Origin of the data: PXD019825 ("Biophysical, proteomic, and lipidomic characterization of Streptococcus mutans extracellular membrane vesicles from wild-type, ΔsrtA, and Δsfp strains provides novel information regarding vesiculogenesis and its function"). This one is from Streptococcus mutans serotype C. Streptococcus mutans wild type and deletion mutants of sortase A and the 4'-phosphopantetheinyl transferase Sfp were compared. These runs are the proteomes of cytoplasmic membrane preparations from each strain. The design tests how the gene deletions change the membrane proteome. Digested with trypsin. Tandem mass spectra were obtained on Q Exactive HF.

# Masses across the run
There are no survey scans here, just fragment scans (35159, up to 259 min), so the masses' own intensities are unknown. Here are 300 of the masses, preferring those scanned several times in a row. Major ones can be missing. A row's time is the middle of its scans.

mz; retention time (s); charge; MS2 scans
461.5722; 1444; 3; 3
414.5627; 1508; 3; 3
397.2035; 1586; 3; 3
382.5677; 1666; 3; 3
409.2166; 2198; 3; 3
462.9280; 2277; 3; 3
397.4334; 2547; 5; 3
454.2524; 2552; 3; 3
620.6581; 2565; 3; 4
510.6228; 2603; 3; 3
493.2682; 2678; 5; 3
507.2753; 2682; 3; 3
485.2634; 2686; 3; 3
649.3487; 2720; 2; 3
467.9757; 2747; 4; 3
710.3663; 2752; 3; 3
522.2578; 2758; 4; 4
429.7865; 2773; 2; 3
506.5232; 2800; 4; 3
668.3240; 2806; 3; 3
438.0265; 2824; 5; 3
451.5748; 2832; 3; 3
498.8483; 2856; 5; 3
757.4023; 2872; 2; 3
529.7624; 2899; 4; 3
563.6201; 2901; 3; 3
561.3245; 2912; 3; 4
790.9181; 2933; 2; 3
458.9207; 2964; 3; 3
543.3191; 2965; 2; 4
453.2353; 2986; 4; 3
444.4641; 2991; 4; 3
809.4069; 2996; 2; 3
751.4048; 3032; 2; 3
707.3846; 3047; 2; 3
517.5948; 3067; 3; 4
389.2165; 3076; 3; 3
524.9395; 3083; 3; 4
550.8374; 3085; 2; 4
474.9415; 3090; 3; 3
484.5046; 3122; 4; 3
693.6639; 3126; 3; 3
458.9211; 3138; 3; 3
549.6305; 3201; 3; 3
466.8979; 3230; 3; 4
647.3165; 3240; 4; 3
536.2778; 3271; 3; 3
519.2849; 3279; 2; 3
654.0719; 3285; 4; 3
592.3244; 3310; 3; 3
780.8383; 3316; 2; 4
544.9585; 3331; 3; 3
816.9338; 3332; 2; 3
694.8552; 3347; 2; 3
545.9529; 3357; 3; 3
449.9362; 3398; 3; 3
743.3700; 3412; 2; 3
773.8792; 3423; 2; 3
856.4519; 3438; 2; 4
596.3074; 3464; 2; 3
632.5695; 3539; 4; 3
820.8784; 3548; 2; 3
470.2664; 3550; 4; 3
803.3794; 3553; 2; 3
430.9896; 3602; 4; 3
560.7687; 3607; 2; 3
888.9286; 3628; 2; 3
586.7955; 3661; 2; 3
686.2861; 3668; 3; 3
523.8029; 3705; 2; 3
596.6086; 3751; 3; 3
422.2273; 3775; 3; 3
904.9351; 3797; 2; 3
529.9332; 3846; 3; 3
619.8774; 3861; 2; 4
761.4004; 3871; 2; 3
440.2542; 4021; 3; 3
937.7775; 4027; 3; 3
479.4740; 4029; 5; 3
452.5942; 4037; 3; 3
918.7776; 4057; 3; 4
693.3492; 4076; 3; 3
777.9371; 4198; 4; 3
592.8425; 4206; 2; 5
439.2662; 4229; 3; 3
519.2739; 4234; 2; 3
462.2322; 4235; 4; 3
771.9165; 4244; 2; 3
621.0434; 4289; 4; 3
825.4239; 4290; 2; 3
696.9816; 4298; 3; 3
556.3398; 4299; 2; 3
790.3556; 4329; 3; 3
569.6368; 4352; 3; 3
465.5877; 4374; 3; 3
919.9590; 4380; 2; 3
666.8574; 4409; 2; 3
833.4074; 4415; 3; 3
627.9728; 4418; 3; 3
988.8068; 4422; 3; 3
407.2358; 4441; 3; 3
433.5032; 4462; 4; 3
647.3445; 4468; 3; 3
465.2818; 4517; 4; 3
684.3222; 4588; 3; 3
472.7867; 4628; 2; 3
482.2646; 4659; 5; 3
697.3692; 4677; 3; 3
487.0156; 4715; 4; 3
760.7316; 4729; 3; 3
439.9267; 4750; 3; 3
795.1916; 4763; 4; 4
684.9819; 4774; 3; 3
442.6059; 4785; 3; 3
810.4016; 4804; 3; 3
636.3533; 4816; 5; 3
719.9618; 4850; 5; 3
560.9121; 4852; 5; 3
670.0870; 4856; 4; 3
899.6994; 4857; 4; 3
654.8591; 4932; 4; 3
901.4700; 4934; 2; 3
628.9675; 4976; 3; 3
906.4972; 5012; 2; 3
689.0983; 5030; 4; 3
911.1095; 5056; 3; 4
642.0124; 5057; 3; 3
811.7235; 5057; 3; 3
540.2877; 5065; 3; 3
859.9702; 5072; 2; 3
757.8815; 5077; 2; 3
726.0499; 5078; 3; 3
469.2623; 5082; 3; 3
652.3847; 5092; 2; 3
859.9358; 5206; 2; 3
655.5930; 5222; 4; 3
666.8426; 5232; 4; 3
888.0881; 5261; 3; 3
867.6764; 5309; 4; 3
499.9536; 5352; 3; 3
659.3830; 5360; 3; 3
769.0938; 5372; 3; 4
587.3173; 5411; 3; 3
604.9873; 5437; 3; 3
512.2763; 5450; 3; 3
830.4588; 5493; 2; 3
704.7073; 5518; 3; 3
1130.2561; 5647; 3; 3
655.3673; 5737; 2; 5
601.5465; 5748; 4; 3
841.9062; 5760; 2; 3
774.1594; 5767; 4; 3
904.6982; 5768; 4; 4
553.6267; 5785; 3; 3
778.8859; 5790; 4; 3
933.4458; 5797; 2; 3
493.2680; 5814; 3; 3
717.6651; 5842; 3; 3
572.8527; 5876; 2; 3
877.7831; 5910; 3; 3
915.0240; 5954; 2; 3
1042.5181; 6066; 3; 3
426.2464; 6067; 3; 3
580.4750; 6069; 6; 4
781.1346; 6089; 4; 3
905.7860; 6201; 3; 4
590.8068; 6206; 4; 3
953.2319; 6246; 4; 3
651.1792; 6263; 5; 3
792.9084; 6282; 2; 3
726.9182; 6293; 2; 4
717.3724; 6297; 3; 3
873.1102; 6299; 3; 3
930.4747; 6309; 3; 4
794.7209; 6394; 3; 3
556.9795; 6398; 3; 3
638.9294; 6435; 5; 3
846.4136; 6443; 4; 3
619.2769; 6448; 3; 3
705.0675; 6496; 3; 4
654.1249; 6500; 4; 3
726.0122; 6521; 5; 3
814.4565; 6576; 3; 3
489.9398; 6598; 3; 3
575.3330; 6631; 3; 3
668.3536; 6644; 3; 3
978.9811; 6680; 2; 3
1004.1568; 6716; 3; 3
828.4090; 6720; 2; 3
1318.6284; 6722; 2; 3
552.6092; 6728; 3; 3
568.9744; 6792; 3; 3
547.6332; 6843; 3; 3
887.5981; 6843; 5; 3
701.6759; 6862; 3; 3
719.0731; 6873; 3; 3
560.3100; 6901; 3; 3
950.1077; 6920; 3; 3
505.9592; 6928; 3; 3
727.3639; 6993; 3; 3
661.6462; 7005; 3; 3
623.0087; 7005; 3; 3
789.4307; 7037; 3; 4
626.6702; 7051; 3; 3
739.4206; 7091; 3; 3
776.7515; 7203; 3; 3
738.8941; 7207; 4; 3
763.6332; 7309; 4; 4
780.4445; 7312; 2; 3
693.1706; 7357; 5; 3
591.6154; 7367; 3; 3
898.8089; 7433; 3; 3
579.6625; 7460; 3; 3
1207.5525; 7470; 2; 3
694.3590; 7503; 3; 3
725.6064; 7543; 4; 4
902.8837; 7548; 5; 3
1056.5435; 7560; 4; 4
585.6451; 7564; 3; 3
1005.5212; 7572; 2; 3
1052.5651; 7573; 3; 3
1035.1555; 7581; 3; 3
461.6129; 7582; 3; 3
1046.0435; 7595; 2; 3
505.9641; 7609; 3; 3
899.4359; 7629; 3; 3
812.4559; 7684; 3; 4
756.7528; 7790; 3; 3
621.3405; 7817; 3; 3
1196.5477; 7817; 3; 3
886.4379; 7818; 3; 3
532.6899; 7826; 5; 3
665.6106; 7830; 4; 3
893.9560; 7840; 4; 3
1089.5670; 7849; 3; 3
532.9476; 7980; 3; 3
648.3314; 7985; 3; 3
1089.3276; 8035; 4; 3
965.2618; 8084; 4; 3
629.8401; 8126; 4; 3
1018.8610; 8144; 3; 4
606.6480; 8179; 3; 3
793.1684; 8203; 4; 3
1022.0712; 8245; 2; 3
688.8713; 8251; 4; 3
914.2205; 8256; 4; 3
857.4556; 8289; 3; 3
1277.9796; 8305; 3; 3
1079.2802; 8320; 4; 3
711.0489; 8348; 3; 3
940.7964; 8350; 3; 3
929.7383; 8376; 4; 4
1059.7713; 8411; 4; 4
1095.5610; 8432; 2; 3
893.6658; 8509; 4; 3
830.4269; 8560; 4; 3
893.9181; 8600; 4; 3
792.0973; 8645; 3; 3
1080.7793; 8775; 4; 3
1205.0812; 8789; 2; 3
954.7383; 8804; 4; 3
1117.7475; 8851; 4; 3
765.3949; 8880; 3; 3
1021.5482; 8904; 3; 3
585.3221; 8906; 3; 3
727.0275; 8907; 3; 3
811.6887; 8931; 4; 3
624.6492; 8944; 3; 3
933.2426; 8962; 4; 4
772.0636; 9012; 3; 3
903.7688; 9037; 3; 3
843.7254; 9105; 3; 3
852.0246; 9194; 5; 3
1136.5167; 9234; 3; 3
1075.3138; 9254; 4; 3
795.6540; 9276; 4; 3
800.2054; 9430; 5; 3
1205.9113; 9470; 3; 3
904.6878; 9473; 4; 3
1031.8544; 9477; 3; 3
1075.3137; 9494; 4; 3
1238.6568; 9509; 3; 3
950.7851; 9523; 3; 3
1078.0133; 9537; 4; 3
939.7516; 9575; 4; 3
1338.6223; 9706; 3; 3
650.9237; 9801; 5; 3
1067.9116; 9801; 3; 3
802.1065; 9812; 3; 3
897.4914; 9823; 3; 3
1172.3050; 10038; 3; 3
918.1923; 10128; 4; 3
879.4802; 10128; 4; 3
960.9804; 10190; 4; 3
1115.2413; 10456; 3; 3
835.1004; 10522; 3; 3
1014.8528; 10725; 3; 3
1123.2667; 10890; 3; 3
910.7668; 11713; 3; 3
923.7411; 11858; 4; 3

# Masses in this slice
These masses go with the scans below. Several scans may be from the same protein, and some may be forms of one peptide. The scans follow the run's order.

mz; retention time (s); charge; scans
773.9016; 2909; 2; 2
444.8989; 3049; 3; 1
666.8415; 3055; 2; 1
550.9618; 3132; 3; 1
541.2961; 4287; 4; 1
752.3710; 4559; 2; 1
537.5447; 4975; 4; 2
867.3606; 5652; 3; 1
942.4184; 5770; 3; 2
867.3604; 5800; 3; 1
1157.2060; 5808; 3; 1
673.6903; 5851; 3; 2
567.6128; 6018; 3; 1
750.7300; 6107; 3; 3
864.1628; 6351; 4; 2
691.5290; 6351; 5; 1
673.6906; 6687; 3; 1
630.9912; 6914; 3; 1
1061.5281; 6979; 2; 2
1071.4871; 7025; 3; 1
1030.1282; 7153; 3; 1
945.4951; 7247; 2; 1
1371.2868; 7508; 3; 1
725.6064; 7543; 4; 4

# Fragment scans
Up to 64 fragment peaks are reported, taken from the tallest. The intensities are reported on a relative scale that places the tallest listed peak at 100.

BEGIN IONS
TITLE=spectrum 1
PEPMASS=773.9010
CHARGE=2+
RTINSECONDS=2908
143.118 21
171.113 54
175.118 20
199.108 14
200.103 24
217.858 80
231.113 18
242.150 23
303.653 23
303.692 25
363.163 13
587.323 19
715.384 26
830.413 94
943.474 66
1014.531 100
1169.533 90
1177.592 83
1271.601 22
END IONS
Rank 1: AVAQYAIN[Deamidated]QGQNLR, very strong, 98%
Source protein: ABC transporter substrate-binding protein/permease (IGS65_004085, A0AAX1K5A2)
Peak labels: 143.12 -> a2; 171.11 -> b2; 175.12 -> y1; 200.10 -> int. AQ; 242.15 -> b3; 363.16 -> int. AQY; 587.32 -> y5; 715.38 -> y6; 830.41 -> y7; 1014.53 -> y9; 1177.59 -> y10

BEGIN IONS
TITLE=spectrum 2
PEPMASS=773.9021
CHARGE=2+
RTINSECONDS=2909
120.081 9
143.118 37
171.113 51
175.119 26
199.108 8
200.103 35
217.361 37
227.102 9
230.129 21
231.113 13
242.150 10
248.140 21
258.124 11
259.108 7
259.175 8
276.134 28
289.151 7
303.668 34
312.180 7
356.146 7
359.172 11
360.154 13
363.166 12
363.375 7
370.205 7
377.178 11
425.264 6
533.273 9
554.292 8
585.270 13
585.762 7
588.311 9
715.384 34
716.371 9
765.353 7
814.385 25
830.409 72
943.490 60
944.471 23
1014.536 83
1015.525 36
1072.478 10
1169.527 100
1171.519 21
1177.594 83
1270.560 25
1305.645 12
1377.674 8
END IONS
Same precursor as scan 1 and at about the same time. A modification may sit on another residue here, which would move the fragments between the two sites. Shared peaks include that scan's b2, b3, y1, y7, y9 and y10.
Rank 1: AVAQYAINQGQ[Deamidated]NLR, weak, 55%; alternatively AVAQYAINQGQN[Deamidated]LR, very weak, 25%; alternatively AVAQYAIN[Deamidated]QGQNLR, very weak, 15%
Positional isomers that this scan does not fully resolve.
Source protein: ABC transporter substrate-binding protein/permease (IGS65_004085, A0AAX1K5A2)
Peak labels (best match): 143.12 -> a2; 171.11 -> b2; 175.12 -> y1; 200.10 -> int. AQ; 242.15 -> b3; 363.17 -> int. AQY; 370.21 -> b4; 533.27 -> b5; 588.31 -> y5; 716.37 -> y6; 830.41 -> y7; 943.49 -> y8; 1014.54 -> y9; 1177.59 -> y10; 1305.65 -> y11

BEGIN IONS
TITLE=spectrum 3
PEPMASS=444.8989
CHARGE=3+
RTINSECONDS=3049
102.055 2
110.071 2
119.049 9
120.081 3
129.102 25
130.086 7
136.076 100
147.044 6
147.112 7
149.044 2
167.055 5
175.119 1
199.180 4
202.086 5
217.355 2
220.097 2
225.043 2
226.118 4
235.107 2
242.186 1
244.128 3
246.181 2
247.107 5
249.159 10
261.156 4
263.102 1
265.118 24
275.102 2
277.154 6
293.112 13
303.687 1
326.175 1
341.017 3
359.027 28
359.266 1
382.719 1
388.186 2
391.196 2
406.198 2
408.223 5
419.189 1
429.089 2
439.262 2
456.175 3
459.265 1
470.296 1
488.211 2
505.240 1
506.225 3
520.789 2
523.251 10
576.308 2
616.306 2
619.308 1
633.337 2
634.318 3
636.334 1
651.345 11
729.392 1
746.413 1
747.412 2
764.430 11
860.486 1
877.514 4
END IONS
Rank 1: YEYLIKDFNK, very strong, 99%
Source protein: ABC transporter substrate-binding protein/permease (IGS65_004085, A0AAX1K5A2)
Peak labels: 102.06 -> Imm-E; 120.08 -> Imm-F; 129.10 -> y1-H2O; 130.09 -> y1-NH3; 136.08 -> Imm-Y; 147.11 -> y1; 235.11 -> int. DF-CO; 242.19 -> int. IK; 244.13 -> y2-NH3; 249.16 -> int. YL-CO; 261.16 -> y2; 263.10 -> int. DF; 265.12 -> a2; 275.10 -> b2-H2O; 277.15 -> int. YL; 293.11 -> b2; 326.18 -> y5++; 382.72 -> y6++; 388.19 -> int. EYL-H2O; 391.20 -> y3-NH3; 406.20 -> int. EYL; 408.22 -> y3; 439.26 -> y7++; 456.18 -> b3; 470.30 -> int. LIKD; 505.24 -> y4-H2O; 506.23 -> y4-NH3; 520.79 -> y8++; 523.25 -> y4; 576.31 -> y9-H2O++; 633.34 -> y5-H2O; 634.32 -> y5-NH3; 651.35 -> y5; 746.41 -> y6-H2O; 764.43 -> y6; 860.49 -> y7-NH3; 877.51 -> y7

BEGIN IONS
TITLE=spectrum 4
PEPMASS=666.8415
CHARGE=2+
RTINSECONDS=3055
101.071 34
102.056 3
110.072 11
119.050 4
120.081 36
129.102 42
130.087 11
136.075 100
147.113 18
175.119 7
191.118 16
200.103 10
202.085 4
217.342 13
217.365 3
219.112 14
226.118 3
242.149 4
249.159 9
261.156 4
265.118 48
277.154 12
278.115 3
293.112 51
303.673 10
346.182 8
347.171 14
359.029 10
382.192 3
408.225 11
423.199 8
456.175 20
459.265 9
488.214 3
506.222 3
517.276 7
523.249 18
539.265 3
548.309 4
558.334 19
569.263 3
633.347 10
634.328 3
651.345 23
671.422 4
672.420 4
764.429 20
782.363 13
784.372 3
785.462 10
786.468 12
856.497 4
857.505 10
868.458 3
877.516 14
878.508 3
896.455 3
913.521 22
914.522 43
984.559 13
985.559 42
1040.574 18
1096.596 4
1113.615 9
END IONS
Same neutral mass as scan 3, at another charge and at about the same time. Recurring here: that scan's b3, y1, y2, y3, y4, y5, y6 and y7.
Rank 1: YEYLIKDFNK, strong, 90%
Source protein: ABC transporter substrate-binding protein/permease (IGS65_004085, A0AAX1K5A2)
Peak labels: 102.06 -> Imm-E; 120.08 -> Imm-F; 129.10 -> y1-H2O; 130.09 -> y1-NH3; 136.08 -> Imm-Y; 147.11 -> y1; 249.16 -> int. YL-CO; 261.16 -> y2; 265.12 -> a2; 277.15 -> int. YL; 293.11 -> b2; 408.23 -> y3; 456.18 -> b3; 506.22 -> y4-NH3; 523.25 -> y4; 569.26 -> b4; 651.35 -> y5; 764.43 -> y6; 877.52 -> y7; 1040.57 -> y8
Likely interfering peptide: FAQAGANIVLNGR (2+, m/z 665.87): 175.12 -> y1; 219.11 -> b2; 346.18 -> y3; 347.17 -> b3; 459.27 -> y4; 558.33 -> y5; 671.42 -> y6; 785.46 -> y7; 856.50 -> y8; 913.52 -> y9; 984.56 -> y10

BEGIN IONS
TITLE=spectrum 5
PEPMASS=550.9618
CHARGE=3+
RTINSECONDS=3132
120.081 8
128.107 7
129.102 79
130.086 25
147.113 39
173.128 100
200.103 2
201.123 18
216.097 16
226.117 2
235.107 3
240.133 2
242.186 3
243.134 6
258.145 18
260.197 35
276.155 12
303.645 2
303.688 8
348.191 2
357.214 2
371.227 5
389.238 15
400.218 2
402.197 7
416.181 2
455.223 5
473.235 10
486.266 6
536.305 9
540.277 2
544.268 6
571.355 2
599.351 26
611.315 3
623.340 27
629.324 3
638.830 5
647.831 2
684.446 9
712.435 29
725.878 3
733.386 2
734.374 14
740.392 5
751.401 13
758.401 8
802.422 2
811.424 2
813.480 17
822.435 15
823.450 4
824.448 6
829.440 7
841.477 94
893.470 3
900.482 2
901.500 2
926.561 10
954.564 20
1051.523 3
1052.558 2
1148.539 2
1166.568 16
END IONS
Rank 1: TVGVKN[Deamidated]GTAAQSFLEK, strong, 90%
Source protein: ABC transporter substrate-binding protein/permease (IGS65_004085, A0AAX1K5A2)
Peak labels: 120.08 -> Imm-F; 129.10 -> y1-H2O; 130.09 -> y1-NH3; 147.11 -> y1; 173.13 -> a2; 200.10 -> int. AQ; 201.12 -> b2; 216.10 -> int. QS; 235.11 -> int. SF; 240.13 -> b3-H2O; 243.13 -> int. LE; 258.15 -> b3; 276.16 -> y2; 348.19 -> int. SFL; 357.21 -> b4; 371.23 -> y3-H2O; 389.24 -> y3; 400.22 -> int. GVKN[Deamidated]; 402.20 -> int. KN[Deamidated]GT; 536.31 -> y4; 623.34 -> y5; 638.83 -> y12-H2O++; 647.83 -> y12++; 725.88 -> y14++; 733.39 -> y6-H2O; 734.37 -> y6-NH3; 740.39 -> b8-H2O; 751.40 -> y6; 758.40 -> b8; 811.42 -> b9-H2O; 822.44 -> y7; 829.44 -> b9; 893.47 -> y8; 900.48 -> b10; 1166.57 -> y11

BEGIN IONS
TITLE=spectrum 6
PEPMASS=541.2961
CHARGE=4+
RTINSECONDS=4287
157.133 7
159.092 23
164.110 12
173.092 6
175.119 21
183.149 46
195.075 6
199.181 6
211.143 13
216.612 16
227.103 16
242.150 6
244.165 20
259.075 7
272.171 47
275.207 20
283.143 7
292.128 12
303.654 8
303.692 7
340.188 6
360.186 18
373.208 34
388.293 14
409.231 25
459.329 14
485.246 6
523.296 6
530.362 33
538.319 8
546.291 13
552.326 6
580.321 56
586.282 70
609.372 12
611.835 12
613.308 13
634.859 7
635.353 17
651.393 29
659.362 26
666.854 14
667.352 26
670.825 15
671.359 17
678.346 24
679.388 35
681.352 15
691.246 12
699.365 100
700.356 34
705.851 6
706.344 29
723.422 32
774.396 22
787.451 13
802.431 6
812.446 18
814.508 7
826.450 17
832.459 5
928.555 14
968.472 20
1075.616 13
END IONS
Rank 1: KGSSPELIQM[Oxidation]FNNGLAALKK, very strong, 99%
Source protein: ABC transporter substrate-binding protein/permease (IGS65_004085, A0AAX1K5A2)
Peak labels: 242.15 -> int. GLA; 272.17 -> y8+++; 275.21 -> y2; 340.19 -> int. PEL; 360.19 -> b4; 388.29 -> y3; 459.33 -> y4; 530.36 -> y5; 538.32 -> y10++; 586.28 -> b6; 611.84 -> y11++; 667.35 -> y12-NH3++; 681.35 -> b7-H2O; 699.37 -> b7; 812.45 -> b8; 814.51 -> y8; 928.56 -> y9; 1075.62 -> y10

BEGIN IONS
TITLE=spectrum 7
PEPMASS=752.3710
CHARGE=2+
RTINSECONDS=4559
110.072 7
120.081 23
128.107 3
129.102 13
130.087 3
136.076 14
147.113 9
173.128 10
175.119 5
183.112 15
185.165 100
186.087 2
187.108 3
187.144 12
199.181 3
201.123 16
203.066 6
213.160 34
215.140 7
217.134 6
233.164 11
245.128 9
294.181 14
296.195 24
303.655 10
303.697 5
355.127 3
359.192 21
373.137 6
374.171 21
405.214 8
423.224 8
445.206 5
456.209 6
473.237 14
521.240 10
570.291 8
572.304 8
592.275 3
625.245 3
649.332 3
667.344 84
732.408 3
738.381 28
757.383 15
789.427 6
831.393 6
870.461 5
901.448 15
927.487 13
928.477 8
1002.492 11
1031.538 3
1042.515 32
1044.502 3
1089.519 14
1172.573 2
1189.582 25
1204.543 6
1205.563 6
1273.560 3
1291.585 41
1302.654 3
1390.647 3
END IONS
Rank 1: IVSDSTYAPFEFK, very strong, 99%
Source protein: ABC transporter substrate-binding protein/permease (IGS65_004085, A0AAX1K5A2)
Peak labels: 120.08 -> Imm-F; 129.10 -> y1-H2O; 130.09 -> y1-NH3; 136.08 -> Imm-Y; 147.11 -> y1; 185.17 -> a2; 187.11 -> int. VS; 203.07 -> int. SD; 213.16 -> b2; 217.13 -> int. PF-CO; 245.13 -> int. PF; 294.18 -> y2; 374.17 -> int. PFE; 405.21 -> y3-H2O; 423.22 -> y3; 445.21 -> int. APFE; 521.24 -> int. PFEF; 570.29 -> y4; 649.33 -> y5-H2O; 667.34 -> y5; 738.38 -> y6; 901.45 -> y7; 1002.49 -> y8; 1089.52 -> y9; 1204.54 -> y10; 1273.56 -> y11-H2O; 1291.59 -> y11; 1390.65 -> y12

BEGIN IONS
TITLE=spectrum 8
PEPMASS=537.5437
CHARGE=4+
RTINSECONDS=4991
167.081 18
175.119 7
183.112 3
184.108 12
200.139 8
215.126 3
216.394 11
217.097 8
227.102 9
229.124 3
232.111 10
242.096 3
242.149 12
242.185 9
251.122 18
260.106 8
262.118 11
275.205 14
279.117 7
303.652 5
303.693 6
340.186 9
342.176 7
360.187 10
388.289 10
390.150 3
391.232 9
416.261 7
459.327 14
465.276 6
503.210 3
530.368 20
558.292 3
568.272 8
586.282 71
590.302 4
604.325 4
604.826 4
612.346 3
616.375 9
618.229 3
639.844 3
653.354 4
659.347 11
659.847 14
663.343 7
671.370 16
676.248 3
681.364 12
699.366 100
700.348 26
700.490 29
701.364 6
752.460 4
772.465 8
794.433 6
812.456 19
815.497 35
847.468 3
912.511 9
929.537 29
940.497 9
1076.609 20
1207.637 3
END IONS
Against scan 6, the neutral mass is about 15.01 Da lighter. The peaks in common include scan 6's b4, b6, b7, b8, y2, y3, y4 and y5. Shifted by that mass, divided by the ion's charge: scan 6's y11++ to 604.33.
Rank 1: KGSSPELIQMFNN[Deamidated]GLAALKK, strong, 90%
Source protein: ABC transporter substrate-binding protein/permease (IGS65_004085, A0AAX1K5A2)
Peak labels: 227.10 -> int. PE; 229.12 -> b5++; 232.11 -> int. QM-CO; 242.15 -> int. IQ; 242.19 -> int. LK; 251.12 -> int. MF-CO; 260.11 -> int. QM; 262.12 -> int. FN; 275.21 -> y2; 279.12 -> int. MF; 340.19 -> int. PEL; 342.18 -> b4-H2O; 360.19 -> b4; 388.29 -> y3; 459.33 -> y4; 465.28 -> y9++; 530.37 -> y5; 568.27 -> b6-H2O; 586.28 -> b6; 604.33 -> y11++; 604.83 -> y11++ 13C; 659.85 -> y12-NH3++; 671.37 -> a7; 681.36 -> b7-H2O; 699.37 -> b7; 794.43 -> b8-H2O; 812.46 -> b8; 815.50 -> y8; 912.51 -> y9-NH3; 929.54 -> y9; 940.50 -> b9; 1076.61 -> y10; 1207.64 -> y11

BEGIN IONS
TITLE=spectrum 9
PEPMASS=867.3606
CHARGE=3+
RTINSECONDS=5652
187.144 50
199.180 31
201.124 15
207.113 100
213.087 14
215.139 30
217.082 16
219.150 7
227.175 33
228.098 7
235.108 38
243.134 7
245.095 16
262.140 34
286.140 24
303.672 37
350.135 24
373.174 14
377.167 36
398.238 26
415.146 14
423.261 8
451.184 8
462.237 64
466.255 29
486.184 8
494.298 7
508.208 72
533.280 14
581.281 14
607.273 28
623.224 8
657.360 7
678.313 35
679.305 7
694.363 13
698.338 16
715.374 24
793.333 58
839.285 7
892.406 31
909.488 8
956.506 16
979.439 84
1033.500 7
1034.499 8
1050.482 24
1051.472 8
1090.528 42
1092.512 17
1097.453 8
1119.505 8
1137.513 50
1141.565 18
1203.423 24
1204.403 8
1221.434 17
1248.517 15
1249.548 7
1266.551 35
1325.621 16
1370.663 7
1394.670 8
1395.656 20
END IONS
Rank 1: SFDTGDSM[Oxidation]YNSLESASVDAVMDDK, very strong, 99%
Source protein: ABC transporter substrate-binding protein/permease (IGS65_004085, A0AAX1K5A2)
Peak labels: 201.12 -> int. SL; 207.11 -> a2; 215.14 -> int. LE-CO; 217.08 -> int. DT; 235.11 -> b2; 243.13 -> int. LE; 262.14 -> y2; 286.14 -> int. VDA; 350.14 -> b3; 373.17 -> int. ASVD; 377.17 -> y3; 451.18 -> b4; 508.21 -> b5; 607.27 -> y5; 623.22 -> b6; 678.31 -> y6; 793.33 -> y7; 839.29 -> b8-H2O; 892.41 -> y8; 979.44 -> y9; 1050.48 -> y10; 1119.51 -> y11-H2O; 1137.51 -> y11; 1203.42 -> b11-H2O; 1204.40 -> b11-NH3; 1221.43 -> b11; 1266.55 -> y12
Likely interfering peptide: ILVFGHQNPDSDAIGSSMAYAYLK (3+, m/z 866.43): 227.18 -> b2; 423.26 -> y3; 494.30 -> y4; 657.36 -> y5; 909.49 -> b8; 1033.50 -> y9; 1090.53 -> y10; 1394.67 -> b13

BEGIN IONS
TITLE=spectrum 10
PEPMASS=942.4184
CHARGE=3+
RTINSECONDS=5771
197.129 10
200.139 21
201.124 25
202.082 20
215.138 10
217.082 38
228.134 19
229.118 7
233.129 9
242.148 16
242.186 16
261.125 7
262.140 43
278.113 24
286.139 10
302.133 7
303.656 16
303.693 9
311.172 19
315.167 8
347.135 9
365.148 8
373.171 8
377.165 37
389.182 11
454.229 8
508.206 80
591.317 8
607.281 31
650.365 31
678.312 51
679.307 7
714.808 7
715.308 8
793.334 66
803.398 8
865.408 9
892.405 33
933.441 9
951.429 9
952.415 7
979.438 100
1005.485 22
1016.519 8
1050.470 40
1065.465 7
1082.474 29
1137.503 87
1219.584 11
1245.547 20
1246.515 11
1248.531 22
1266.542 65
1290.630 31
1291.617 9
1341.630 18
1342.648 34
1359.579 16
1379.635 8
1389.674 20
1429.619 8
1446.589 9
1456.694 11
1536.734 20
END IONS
Compared with scan 9, this peptide measures about 225.17 Da heavier. Recurring here: that scan's y5, y6, y7, y8, y9, y10, y11 and y12.
Rank 1: IKSFDTGDSMYNSLESASVDAVMDDK, very strong, 99%
Source protein: ABC transporter substrate-binding protein/permease (IGS65_004085, A0AAX1K5A2)
Peak labels: 201.12 -> int. SL; 202.08 -> int. NS; 217.08 -> int. DT; 242.19 -> b2; 262.14 -> y2; 278.11 -> int. YN; 286.14 -> int. VDA; 302.13 -> int. SVD; 315.17 -> int. NSL; 373.17 -> int. ASVD; 377.17 -> y3; 508.21 -> y4; 591.32 -> b5; 607.28 -> y5; 678.31 -> y6; 714.81 -> b13-H2O++; 715.31 -> b13-NH3++; 793.33 -> y7; 892.41 -> y8; 933.44 -> b9-H2O; 951.43 -> b9; 979.44 -> y9; 1050.47 -> y10; 1065.47 -> b10-NH3; 1082.47 -> b10; 1137.50 -> y11; 1245.55 -> b11; 1248.53 -> y12-H2O; 1266.54 -> y12; 1359.58 -> b12; 1379.64 -> y13; 1429.62 -> b13-NH3

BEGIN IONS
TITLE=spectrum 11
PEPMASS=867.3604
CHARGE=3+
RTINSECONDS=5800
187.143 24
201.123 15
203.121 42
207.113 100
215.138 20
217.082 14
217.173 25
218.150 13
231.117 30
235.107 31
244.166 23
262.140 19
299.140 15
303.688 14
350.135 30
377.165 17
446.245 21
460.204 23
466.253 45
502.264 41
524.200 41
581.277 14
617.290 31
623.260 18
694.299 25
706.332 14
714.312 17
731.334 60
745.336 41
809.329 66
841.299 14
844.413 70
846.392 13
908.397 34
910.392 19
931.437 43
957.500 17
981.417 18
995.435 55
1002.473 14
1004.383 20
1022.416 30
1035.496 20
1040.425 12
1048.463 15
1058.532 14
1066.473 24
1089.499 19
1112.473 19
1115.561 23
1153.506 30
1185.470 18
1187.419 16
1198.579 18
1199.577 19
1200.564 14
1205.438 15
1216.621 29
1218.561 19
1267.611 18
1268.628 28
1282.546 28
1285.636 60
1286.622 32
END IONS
Same precursor as scan 9, but 2 min later. A modification may sit on another residue here, which would move the fragments between the two sites. The peaks in common include scan 9's b2, b3, y2 and y3.
Rank 1: SFDTGDSMYNSLESASVDAVM[Oxidation]DDK, very strong, 99%
Source protein: ABC transporter substrate-binding protein/permease (IGS65_004085, A0AAX1K5A2)
Peak labels: 207.11 -> a2; 235.11 -> b2; 262.14 -> y2; 350.14 -> b3; 377.17 -> y3; 460.20 -> y4-CH4SO; 524.20 -> y4; 623.26 -> y5; 694.30 -> y6; 745.34 -> y7-CH4SO; 809.33 -> y7; 841.30 -> b8; 908.40 -> y8; 931.44 -> y9-CH4SO; 995.44 -> y9; 1002.47 -> y10-CH4SO; 1048.46 -> y10-H2O; 1066.47 -> y10; 1089.50 -> y11-CH4SO; 1153.51 -> y11; 1187.42 -> b11-H2O; 1205.44 -> b11; 1282.55 -> y12

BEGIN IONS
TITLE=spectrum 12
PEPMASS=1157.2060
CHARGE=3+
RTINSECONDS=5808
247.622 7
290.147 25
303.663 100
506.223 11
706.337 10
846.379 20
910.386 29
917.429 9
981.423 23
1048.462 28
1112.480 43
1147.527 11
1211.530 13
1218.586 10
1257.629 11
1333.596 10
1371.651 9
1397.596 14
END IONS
Rank 1: IKTENPGFDAALNTVQSSQADAVMAGM[Oxidation]SITDDR, strong, 90%
Source protein: ABC transporter substrate-binding protein/permease (IGS65_004085, A0AAX1K5A2)
Peak labels: 290.15 -> y2; 506.22 -> y4; 706.34 -> y6; 910.39 -> y8; 917.43 -> y9-CH4SO; 981.42 -> y9; 1048.46 -> y10-CH4SO; 1112.48 -> y10; 1147.53 -> y11-CH4SO; 1211.53 -> y11; 1257.63 -> b12; 1333.60 -> y13-CH4SO; 1397.60 -> y13

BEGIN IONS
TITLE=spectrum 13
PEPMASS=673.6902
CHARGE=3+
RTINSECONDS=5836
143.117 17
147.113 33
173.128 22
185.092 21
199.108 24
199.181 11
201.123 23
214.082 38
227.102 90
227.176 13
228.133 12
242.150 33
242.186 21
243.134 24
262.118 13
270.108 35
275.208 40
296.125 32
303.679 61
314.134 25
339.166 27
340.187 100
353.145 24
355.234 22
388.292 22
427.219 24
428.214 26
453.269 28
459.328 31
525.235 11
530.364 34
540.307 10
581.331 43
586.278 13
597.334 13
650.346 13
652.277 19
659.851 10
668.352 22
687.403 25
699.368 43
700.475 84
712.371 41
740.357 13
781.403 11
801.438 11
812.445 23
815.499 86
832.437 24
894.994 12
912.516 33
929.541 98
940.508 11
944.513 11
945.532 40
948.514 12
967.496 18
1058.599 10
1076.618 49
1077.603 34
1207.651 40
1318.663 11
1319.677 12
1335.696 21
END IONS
Against scan 8, this peptide measures about 128.10 Da lighter. Recurring here: scan 8's y2, y3, y4, y5, y8, y9, y10 and y11.
Rank 1: GSSPELIQMFNN[Deamidated]GLAALKK, very strong, 99%
Source protein: ABC transporter substrate-binding protein/permease (IGS65_004085, A0AAX1K5A2)
Peak labels: 147.11 -> y1; 214.08 -> b3-H2O; 242.15 -> int. GLA; 275.21 -> y2; 296.13 -> int. SPE-H2O; 314.13 -> int. SPE; 340.19 -> int. PEL; 355.23 -> int. LIQ; 388.29 -> y3; 427.22 -> int. SPEL; 453.27 -> int. PELI; 459.33 -> y4; 530.36 -> y5; 581.33 -> int. PELIQ; 659.85 -> y12-NH3++; 668.35 -> y12++; 700.48 -> y7; 712.37 -> int. PELIQM; 815.50 -> y8; 912.52 -> y9-NH3; 929.54 -> y9; 1076.62 -> y10; 1207.65 -> y11; 1335.70 -> y12

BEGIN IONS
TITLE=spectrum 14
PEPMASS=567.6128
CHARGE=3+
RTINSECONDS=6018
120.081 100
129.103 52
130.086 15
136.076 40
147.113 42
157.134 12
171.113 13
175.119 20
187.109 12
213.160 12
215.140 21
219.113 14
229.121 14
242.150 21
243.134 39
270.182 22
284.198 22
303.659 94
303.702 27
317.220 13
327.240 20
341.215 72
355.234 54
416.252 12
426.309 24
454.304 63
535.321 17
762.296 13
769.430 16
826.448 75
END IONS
Rank 1: IEMDGESIGSFAFAVK, strong, 90%
Source protein: ABC transporter substrate-binding protein/permease (IGS65_004085, A0AAX1K5A2)
Peak labels: 120.08 -> Imm-F; 129.10 -> y1-H2O; 130.09 -> y1-NH3; 147.11 -> y1; 215.14 -> a2; 243.13 -> b2; 317.22 -> y3; 535.32 -> y5; 762.30 -> b7; 769.43 -> y7; 826.45 -> y8

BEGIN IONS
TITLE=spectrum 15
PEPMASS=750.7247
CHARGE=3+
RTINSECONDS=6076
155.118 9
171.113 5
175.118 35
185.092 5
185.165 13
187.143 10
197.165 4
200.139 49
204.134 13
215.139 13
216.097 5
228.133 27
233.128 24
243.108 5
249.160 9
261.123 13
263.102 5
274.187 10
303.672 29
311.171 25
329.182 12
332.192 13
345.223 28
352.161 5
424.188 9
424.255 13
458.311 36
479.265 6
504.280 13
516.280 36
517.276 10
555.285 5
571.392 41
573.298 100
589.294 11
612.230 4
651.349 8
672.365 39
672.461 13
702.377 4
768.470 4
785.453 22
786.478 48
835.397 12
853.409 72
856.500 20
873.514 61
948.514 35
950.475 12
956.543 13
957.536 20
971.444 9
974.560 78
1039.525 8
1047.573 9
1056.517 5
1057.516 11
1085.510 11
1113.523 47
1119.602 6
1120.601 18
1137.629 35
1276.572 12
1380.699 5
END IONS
Rank 1: KIFDFSDPYYTSNTLLAVR, strong, 90%
Source protein: ABC transporter substrate-binding protein/permease (IGS65_004085, A0AAX1K5A2)
Peak labels: 171.11 -> int. AV; 175.12 -> y1; 187.14 -> int. TL-CO; 215.14 -> int. TL; 216.10 -> int. NT; 233.13 -> int. PY-CO; 261.12 -> int. PY; 263.10 -> int. FD; 274.19 -> y2; 345.22 -> y3; 424.19 -> int. PYY; 458.31 -> y4; 504.28 -> b4; 571.39 -> y5; 651.35 -> b5; 768.47 -> y7-H2O; 786.48 -> y7; 835.40 -> b7-H2O; 853.41 -> b7; 873.51 -> y8; 956.54 -> y9-H2O; 957.54 -> y9-NH3; 974.56 -> y9; 1113.52 -> b9; 1120.60 -> y10-NH3; 1137.63 -> y10
Likely interfering peptide: NITISVNQGEFVYLVGPSGAGK (3+, m/z 750.73): 204.13 -> y2; 228.13 -> b2; 329.18 -> b3; 332.19 -> y4; 516.28 -> y6; 573.30 -> y7; 672.37 -> y8; 785.45 -> y9; 948.51 -> y10

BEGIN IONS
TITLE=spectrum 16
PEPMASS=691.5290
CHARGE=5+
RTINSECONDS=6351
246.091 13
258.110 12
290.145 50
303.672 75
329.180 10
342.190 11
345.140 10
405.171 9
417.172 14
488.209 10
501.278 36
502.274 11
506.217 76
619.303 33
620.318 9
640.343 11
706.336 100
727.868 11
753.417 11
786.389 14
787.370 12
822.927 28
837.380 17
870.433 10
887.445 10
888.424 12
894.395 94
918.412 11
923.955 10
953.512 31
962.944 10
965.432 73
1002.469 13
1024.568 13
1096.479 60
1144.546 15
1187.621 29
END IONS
Relative to scan 12, this peptide measures about 15.99 Da lighter. Shared peaks include that scan's y2, y4 and y6. Moved by the same mass: that scan's y8 to 894.40, y9 to 965.43, y10 to 1096.48.
Rank 1: IKTENPGFDAALNTVQSSQADAVMAGMSITDDR, strong, 90%
Source protein: ABC transporter substrate-binding protein/permease (IGS65_004085, A0AAX1K5A2)
Peak labels: 290.15 -> y2; 329.18 -> int. LNT; 342.19 -> b6++; 345.14 -> int. TEN; 405.17 -> y3; 417.17 -> int. PGFD; 488.21 -> y4-H2O; 506.22 -> y4; 619.30 -> y5; 620.32 -> b12-H2O++; 706.34 -> y6; 727.87 -> b14-H2O++; 837.38 -> y7; 870.43 -> b8-NH3; 887.45 -> b8; 894.40 -> y8; 965.43 -> y9; 1096.48 -> y10; 1144.55 -> b11

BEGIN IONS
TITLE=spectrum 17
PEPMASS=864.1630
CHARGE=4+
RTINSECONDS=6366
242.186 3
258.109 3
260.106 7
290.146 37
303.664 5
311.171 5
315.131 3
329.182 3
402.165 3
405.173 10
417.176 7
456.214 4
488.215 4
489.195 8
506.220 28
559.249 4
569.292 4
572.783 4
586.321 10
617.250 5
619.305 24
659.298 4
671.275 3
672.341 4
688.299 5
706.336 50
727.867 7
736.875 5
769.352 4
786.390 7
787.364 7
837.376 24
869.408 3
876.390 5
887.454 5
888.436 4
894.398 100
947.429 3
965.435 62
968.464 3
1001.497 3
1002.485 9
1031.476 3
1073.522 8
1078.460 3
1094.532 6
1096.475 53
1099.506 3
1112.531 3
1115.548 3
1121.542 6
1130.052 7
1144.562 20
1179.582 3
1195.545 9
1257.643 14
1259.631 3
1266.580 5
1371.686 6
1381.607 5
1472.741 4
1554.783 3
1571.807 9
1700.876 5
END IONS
The same neutral mass as scan 16, at another charge and at about the same time. The peaks in common include scan 16's y3, y4, y5, y6, y7, y8, y9 and y10.
Rank 1: IKTENPGFDAALNTVQSSQADAVMAGMSITDDR, very strong, 99%
Source protein: ABC transporter substrate-binding protein/permease (IGS65_004085, A0AAX1K5A2)
Peak labels: 242.19 -> b2; 258.11 -> int. DAA; 260.11 -> int. MAG; 290.15 -> y2; 311.17 -> int. LNT-H2O; 315.13 -> int. QAD; 329.18 -> int. LNT; 402.17 -> int. SQAD; 405.17 -> y3; 417.18 -> int. PGFD; 488.22 -> int. PGFDA; 489.20 -> y4-NH3; 506.22 -> y4; 559.25 -> int. PGFDAA; 569.29 -> b5-NH3; 572.78 -> b11++; 586.32 -> b5; 619.31 -> y5; 706.34 -> y6; 727.87 -> b14-H2O++; 736.88 -> b14++; 837.38 -> y7; 876.39 -> y8-H2O; 887.45 -> b8; 894.40 -> y8; 947.43 -> y9-H2O; 965.44 -> y9; 1001.50 -> b19++; 1002.49 -> b9; 1073.52 -> b10; 1078.46 -> y10-H2O; 1094.53 -> b21++; 1096.48 -> y10; 1121.54 -> b22-NH3++; 1130.05 -> b22++; 1144.56 -> b11; 1179.58 -> b23++; 1195.55 -> y11; 1257.64 -> b12; 1266.58 -> y12; 1371.69 -> b13; 1381.61 -> y13; 1472.74 -> b14; 1554.78 -> b15-NH3; 1571.81 -> b15

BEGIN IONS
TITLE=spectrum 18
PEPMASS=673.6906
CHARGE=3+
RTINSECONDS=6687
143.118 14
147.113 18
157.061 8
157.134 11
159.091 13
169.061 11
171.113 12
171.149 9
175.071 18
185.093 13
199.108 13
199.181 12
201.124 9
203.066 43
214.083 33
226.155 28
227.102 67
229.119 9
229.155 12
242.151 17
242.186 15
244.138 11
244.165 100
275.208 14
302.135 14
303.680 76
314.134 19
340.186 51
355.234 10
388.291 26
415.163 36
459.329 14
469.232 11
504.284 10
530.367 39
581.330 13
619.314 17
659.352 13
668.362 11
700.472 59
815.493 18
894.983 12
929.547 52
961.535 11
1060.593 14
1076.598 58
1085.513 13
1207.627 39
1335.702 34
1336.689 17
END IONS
Same precursor as scan 13, but 14 min later. The peaks in common include that scan's y5, y7, y8, y9, y10, y11, y12 and y12++.
Rank 1: GSSPELIQMFNN[Deamidated]GLAALKK, very strong, 98%
Source protein: ABC transporter substrate-binding protein/permease (IGS65_004085, A0AAX1K5A2)
Peak labels: 147.11 -> y1; 214.08 -> b3-H2O; 242.15 -> int. GLA; 275.21 -> y2; 314.13 -> int. SPE; 340.19 -> int. PEL; 355.23 -> int. LIQ; 388.29 -> y3; 459.33 -> y4; 530.37 -> y5; 581.33 -> int. PELIQ; 668.36 -> y12++; 700.47 -> y7; 815.49 -> y8; 929.55 -> y9; 1076.60 -> y10; 1207.63 -> y11; 1335.70 -> y12

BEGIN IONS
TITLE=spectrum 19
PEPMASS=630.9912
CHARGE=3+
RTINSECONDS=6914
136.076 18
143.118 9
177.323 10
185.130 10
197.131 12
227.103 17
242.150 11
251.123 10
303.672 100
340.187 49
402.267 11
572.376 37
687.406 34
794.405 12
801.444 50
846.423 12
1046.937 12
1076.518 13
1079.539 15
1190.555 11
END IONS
Relative to scan 13, this peptide measures about 128.10 Da lighter. Shifted by that mass: that scan's y5 to 402.27 (y4 here), y7 to 572.38 (y6 here), y8 to 687.41 (y7 here), y9 to 801.44 (y8 here), y11 to 1079.54 (y10 here).
Rank 1: GSSPELIQMFNN[Deamidated]GLAALK, strong, 90%
Source protein: ABC transporter substrate-binding protein/permease (IGS65_004085, A0AAX1K5A2)
Peak labels: 242.15 -> int. GLA; 340.19 -> int. PEL; 402.27 -> y4; 572.38 -> y6; 687.41 -> y7; 794.41 -> b8-H2O; 801.44 -> y8; 1079.54 -> y10

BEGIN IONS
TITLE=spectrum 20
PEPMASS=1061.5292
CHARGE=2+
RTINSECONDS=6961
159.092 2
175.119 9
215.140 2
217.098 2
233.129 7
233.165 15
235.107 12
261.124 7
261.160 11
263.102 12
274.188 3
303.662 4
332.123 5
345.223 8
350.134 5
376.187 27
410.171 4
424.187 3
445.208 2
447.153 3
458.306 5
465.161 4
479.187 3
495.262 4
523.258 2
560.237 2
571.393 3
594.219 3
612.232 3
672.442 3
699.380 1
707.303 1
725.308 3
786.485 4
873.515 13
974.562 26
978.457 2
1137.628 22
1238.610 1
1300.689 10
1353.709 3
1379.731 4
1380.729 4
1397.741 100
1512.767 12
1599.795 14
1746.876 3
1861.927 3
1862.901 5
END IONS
Relative to scan 15, this peptide measures about 128.11 Da lighter. Shared peaks include scan 15's y2, y3, y4, y5, y7, y8, y9 and y10. Moved by the same mass: that scan's b7 to 725.31 (b6 here).
Rank 1: IFDFSDPYYTSNTLLAVR, very strong, 99%
Source protein: ABC transporter substrate-binding protein/permease (IGS65_004085, A0AAX1K5A2)
Peak labels: 175.12 -> y1; 215.14 -> int. TL; 217.10 -> int. FS-H2O; 233.13 -> int. PY-CO; 233.17 -> a2; 235.11 -> int. FS; 261.12 -> int. PY; 261.16 -> b2; 263.10 -> int. FD; 274.19 -> y2; 332.12 -> int. DFS-H2O; 345.22 -> y3; 350.13 -> int. DFS; 376.19 -> b3; 410.17 -> int. FDF; 424.19 -> int. PYY; 458.31 -> y4; 465.16 -> int. DFSD; 495.26 -> a4; 523.26 -> b4; 571.39 -> y5; 672.44 -> y6; 699.38 -> y12++; 707.30 -> b6-H2O; 725.31 -> b6; 786.49 -> y7; 873.52 -> y8; 974.56 -> y9; 1137.63 -> y10; 1300.69 -> y11; 1379.73 -> y12-H2O; 1380.73 -> y12-NH3; 1397.74 -> y12; 1512.77 -> y13; 1599.80 -> y14; 1746.88 -> y15

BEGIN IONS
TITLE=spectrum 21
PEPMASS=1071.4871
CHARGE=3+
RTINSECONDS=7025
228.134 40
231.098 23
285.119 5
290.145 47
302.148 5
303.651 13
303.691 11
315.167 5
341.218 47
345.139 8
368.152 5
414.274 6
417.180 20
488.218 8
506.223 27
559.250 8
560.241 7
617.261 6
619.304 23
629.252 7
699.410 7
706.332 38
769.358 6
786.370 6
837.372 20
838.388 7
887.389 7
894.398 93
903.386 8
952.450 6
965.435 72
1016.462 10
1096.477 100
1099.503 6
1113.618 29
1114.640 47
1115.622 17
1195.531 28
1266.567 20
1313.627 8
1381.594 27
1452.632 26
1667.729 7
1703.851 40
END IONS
Against scan 16, the neutral mass is about 241.17 Da lighter. Recurring here: scan 16's y2, y4, y5, y6, y7, y8, y9 and y10. Shifted by that mass: that scan's b11 to 903.39 (b9 here).
Rank 1: TENPGFDAALNTVQSSQADAVMAGMSITDDR, very strong, 99%
Source protein: ABC transporter substrate-binding protein/permease (IGS65_004085, A0AAX1K5A2)
Peak labels: 228.13 -> int. LN; 231.10 -> b2; 290.15 -> y2; 302.15 -> int. PGF; 315.17 -> int. NTV; 345.14 -> b3; 417.18 -> int. DAVM; 488.22 -> y4-H2O; 506.22 -> y4; 559.25 -> int. PGFDAA; 619.30 -> y5; 629.25 -> b6-NH3; 706.33 -> y6; 837.37 -> y7; 894.40 -> y8; 903.39 -> b9; 965.44 -> y9; 1016.46 -> b10; 1096.48 -> y10; 1195.53 -> y11; 1266.57 -> y12; 1313.63 -> b13-NH3; 1381.59 -> y13; 1452.63 -> y14; 1667.73 -> y16

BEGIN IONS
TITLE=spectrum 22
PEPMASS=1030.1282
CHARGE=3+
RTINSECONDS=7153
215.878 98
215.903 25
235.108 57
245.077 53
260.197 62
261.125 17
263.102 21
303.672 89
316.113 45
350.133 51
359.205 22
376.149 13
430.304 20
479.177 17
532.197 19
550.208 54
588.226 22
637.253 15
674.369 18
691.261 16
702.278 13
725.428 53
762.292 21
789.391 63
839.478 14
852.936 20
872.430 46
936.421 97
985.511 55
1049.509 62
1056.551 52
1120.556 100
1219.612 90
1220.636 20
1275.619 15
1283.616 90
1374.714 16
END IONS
Rank 1: SFDEASTMYDSLNSGSIYALM[Oxidation]DDEAVLK, strong, 90%
Source protein: ABC transporter substrate-binding protein/permease (IGS65_004085, A0AAX1K5A2)
Peak labels: 235.11 -> b2; 245.08 -> int. DE; 260.20 -> y2; 261.13 -> int. LM[Oxidation]; 263.10 -> int. FD; 316.11 -> int. DEA; 350.13 -> b3; 430.30 -> y4; 479.18 -> b4; 532.20 -> b5-H2O; 550.21 -> b5; 637.25 -> b6; 674.37 -> y6; 789.39 -> y7; 872.43 -> y8-CH4SO; 936.42 -> y8; 1049.51 -> y9; 1056.55 -> y10-CH4SO; 1120.56 -> y10; 1219.61 -> y11-CH4SO; 1283.62 -> y11

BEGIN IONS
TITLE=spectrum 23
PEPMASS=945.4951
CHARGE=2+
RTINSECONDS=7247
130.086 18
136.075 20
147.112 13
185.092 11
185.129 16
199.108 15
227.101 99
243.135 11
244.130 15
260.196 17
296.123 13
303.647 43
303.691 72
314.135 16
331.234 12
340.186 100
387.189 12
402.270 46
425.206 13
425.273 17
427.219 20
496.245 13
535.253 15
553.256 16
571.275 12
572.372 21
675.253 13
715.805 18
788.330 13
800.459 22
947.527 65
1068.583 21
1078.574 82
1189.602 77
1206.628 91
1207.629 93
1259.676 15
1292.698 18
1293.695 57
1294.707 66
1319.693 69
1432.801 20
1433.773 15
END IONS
Against scan 19, this peptide measures about 0.98 Da lighter. Shared peaks include that scan's y4 and y6. Moved by the same mass: that scan's y8 to 800.46, y10 to 1078.57.
Rank 1: GSSPELIQMFNNGLAALK, very strong, 99%
Source protein: ABC transporter substrate-binding protein/permease (IGS65_004085, A0AAX1K5A2)
Peak labels: 130.09 -> y1-NH3; 147.11 -> y1; 185.09 -> int. SP; 185.13 -> int. LA; 199.11 -> int. PE-CO; 227.10 -> int. PE; 243.14 -> int. EL; 260.20 -> y2; 296.12 -> int. SPE-H2O; 314.14 -> int. SPE; 331.23 -> y3; 340.19 -> int. PEL; 402.27 -> y4; 427.22 -> int. SPEL; 553.26 -> b6-H2O; 571.28 -> b6; 572.37 -> y6; 800.46 -> y8; 947.53 -> y9; 1078.57 -> y10; 1189.60 -> y11-NH3; 1206.63 -> y11; 1207.63 -> y11 13C; 1319.69 -> y12; 1432.80 -> y13

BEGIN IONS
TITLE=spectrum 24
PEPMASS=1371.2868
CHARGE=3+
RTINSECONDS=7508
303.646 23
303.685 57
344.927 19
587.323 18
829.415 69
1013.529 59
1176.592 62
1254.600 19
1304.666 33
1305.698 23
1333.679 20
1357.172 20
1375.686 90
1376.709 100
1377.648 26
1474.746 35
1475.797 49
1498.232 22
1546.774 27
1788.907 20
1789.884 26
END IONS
Rank 1: SFDTGDSMYN[Deamidated]SLESASVDAVMDDKAVAQYAINQGQNLR, very weak, 25%; alternatively SFDTGDSMYNSLESASVDAVMDDKAVAQYAINQGQNLR isolated at M+1, very weak, 25%
Source protein: ABC transporter substrate-binding protein/permease (IGS65_004085, A0AAX1K5A2), if the peptide is right
Peak labels (best match): 587.32 -> y5; 829.42 -> y7; 1013.53 -> y9; 1176.59 -> y10; 1375.69 -> y12; 1474.75 -> y13; 1788.91 -> y16

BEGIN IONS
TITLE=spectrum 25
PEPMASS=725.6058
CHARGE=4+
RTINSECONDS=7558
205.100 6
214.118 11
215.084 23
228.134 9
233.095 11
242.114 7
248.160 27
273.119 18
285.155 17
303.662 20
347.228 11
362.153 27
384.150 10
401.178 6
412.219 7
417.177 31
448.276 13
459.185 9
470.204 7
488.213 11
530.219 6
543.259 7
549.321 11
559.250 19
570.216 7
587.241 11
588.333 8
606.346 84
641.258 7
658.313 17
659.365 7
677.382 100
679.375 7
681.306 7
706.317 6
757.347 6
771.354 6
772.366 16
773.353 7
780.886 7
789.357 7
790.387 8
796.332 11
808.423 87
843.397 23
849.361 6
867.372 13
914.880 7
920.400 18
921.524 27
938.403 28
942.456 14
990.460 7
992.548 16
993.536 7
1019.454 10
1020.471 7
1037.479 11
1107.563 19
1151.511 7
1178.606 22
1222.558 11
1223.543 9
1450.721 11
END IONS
Rank 1: MTFPGFDAAVNAVQSGQADALMAGTTVTK, very strong, 99%
Source protein: ABC transporter substrate-binding protein/permease (IGS65_004085, A0AAX1K5A2)
Peak labels: 205.10 -> a2; 214.12 -> int. VN; 215.08 -> b2-H2O; 228.13 -> int. VQ; 233.10 -> b2; 248.16 -> y2; 273.12 -> int. QSG; 285.16 -> int. AVN; 347.23 -> y3; 362.15 -> b3-H2O; 401.18 -> int. QSGQ; 417.18 -> int. PGFD; 448.28 -> y4; 488.21 -> int. PGFDA; 549.32 -> y5; 559.25 -> int. PGFDAA; 588.33 -> y6-H2O; 606.35 -> y6; 659.37 -> y7-H2O; 677.38 -> y7; 681.31 -> b6; 780.89 -> y16-H2O++; 796.33 -> b7; 808.42 -> y8; 849.36 -> b8-H2O; 867.37 -> b8; 920.40 -> b9-H2O; 938.40 -> b9; 992.55 -> y10; 1019.45 -> b10-H2O; 1037.48 -> b10; 1107.56 -> y11; 1151.51 -> b11; 1178.61 -> y12; 1222.56 -> b12; 1450.72 -> y15

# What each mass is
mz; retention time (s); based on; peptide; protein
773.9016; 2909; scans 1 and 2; AVAQYAIN[Deamidated]QGQNLR; ABC transporter substrate-binding protein/permease (A0AAX1K5A2)
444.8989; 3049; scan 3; YEYLIKDFNK; ABC transporter substrate-binding protein/permease (A0AAX1K5A2)
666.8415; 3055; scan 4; YEYLIKDFNK; ABC transporter substrate-binding protein/permease (A0AAX1K5A2)
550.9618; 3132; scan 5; TVGVKN[Deamidated]GTAAQSFLEK; ABC transporter substrate-binding protein/permease (A0AAX1K5A2)
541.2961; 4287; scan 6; KGSSPELIQM[Oxidation]FNNGLAALKK; ABC transporter substrate-binding protein/permease (A0AAX1K5A2)
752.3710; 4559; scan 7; IVSDSTYAPFEFK; ABC transporter substrate-binding protein/permease (A0AAX1K5A2)
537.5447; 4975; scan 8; KGSSPELIQMFNN[Deamidated]GLAALKK; ABC transporter substrate-binding protein/permease (A0AAX1K5A2)
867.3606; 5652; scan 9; SFDTGDSM[Oxidation]YNSLESASVDAVMDDK; ABC transporter substrate-binding protein/permease (A0AAX1K5A2)
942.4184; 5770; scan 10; IKSFDTGDSMYNSLESASVDAVMDDK; ABC transporter substrate-binding protein/permease (A0AAX1K5A2)
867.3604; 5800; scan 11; SFDTGDSMYNSLESASVDAVM[Oxidation]DDK; ABC transporter substrate-binding protein/permease (A0AAX1K5A2)
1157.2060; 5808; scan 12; IKTENPGFDAALNTVQSSQADAVMAGM[Oxidation]SITDDR; ABC transporter substrate-binding protein/permease (A0AAX1K5A2)
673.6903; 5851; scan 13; GSSPELIQMFNN[Deamidated]GLAALKK; ABC transporter substrate-binding protein/permease (A0AAX1K5A2)
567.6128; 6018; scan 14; IEMDGESIGSFAFAVK; ABC transporter substrate-binding protein/permease (A0AAX1K5A2)
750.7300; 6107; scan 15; KIFDFSDPYYTSNTLLAVR; ABC transporter substrate-binding protein/permease (A0AAX1K5A2)
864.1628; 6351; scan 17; IKTENPGFDAALNTVQSSQADAVMAGMSITDDR; ABC transporter substrate-binding protein/permease (A0AAX1K5A2)
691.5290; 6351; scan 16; IKTENPGFDAALNTVQSSQADAVMAGMSITDDR; ABC transporter substrate-binding protein/permease (A0AAX1K5A2)
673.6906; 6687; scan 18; GSSPELIQMFNN[Deamidated]GLAALKK; ABC transporter substrate-binding protein/permease (A0AAX1K5A2)
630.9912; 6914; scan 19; GSSPELIQMFNN[Deamidated]GLAALK; ABC transporter substrate-binding protein/permease (A0AAX1K5A2)
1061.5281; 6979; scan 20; IFDFSDPYYTSNTLLAVR; ABC transporter substrate-binding protein/permease (A0AAX1K5A2)
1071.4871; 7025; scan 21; TENPGFDAALNTVQSSQADAVMAGMSITDDR; ABC transporter substrate-binding protein/permease (A0AAX1K5A2)
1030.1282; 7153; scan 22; SFDEASTMYDSLNSGSIYALM[Oxidation]DDEAVLK; ABC transporter substrate-binding protein/permease (A0AAX1K5A2)
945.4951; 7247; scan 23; GSSPELIQMFNNGLAALK; ABC transporter substrate-binding protein/permease (A0AAX1K5A2)
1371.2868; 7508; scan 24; SFDTGDSMYN[Deamidated]SLESASVDAVMDDKAVAQYAINQGQNLR (only a guess); ABC transporter substrate-binding protein/permease (A0AAX1K5A2), if the peptide is right
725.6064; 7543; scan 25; MTFPGFDAAVNAVQSGQADALMAGTTVTK; ABC transporter substrate-binding protein/permease (A0AAX1K5A2)

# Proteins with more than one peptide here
- Scans 1, 2, 3, 4, 5, 6, 7, 8, 9, 10, 11, 12, 13, 14, 15, 16, 17, 18, 19, 20, 21, 22, 23 and 25: 16 peptides of ABC transporter substrate-binding protein/permease (IGS65_004085, A0AAX1K5A2). These scans cover residues 30-42, 69-97, 134-149, 158-213, 218-227, 314-346, 348-366, 407-434 and 461-480 of its 728 residues. Scan 24 may belong here too.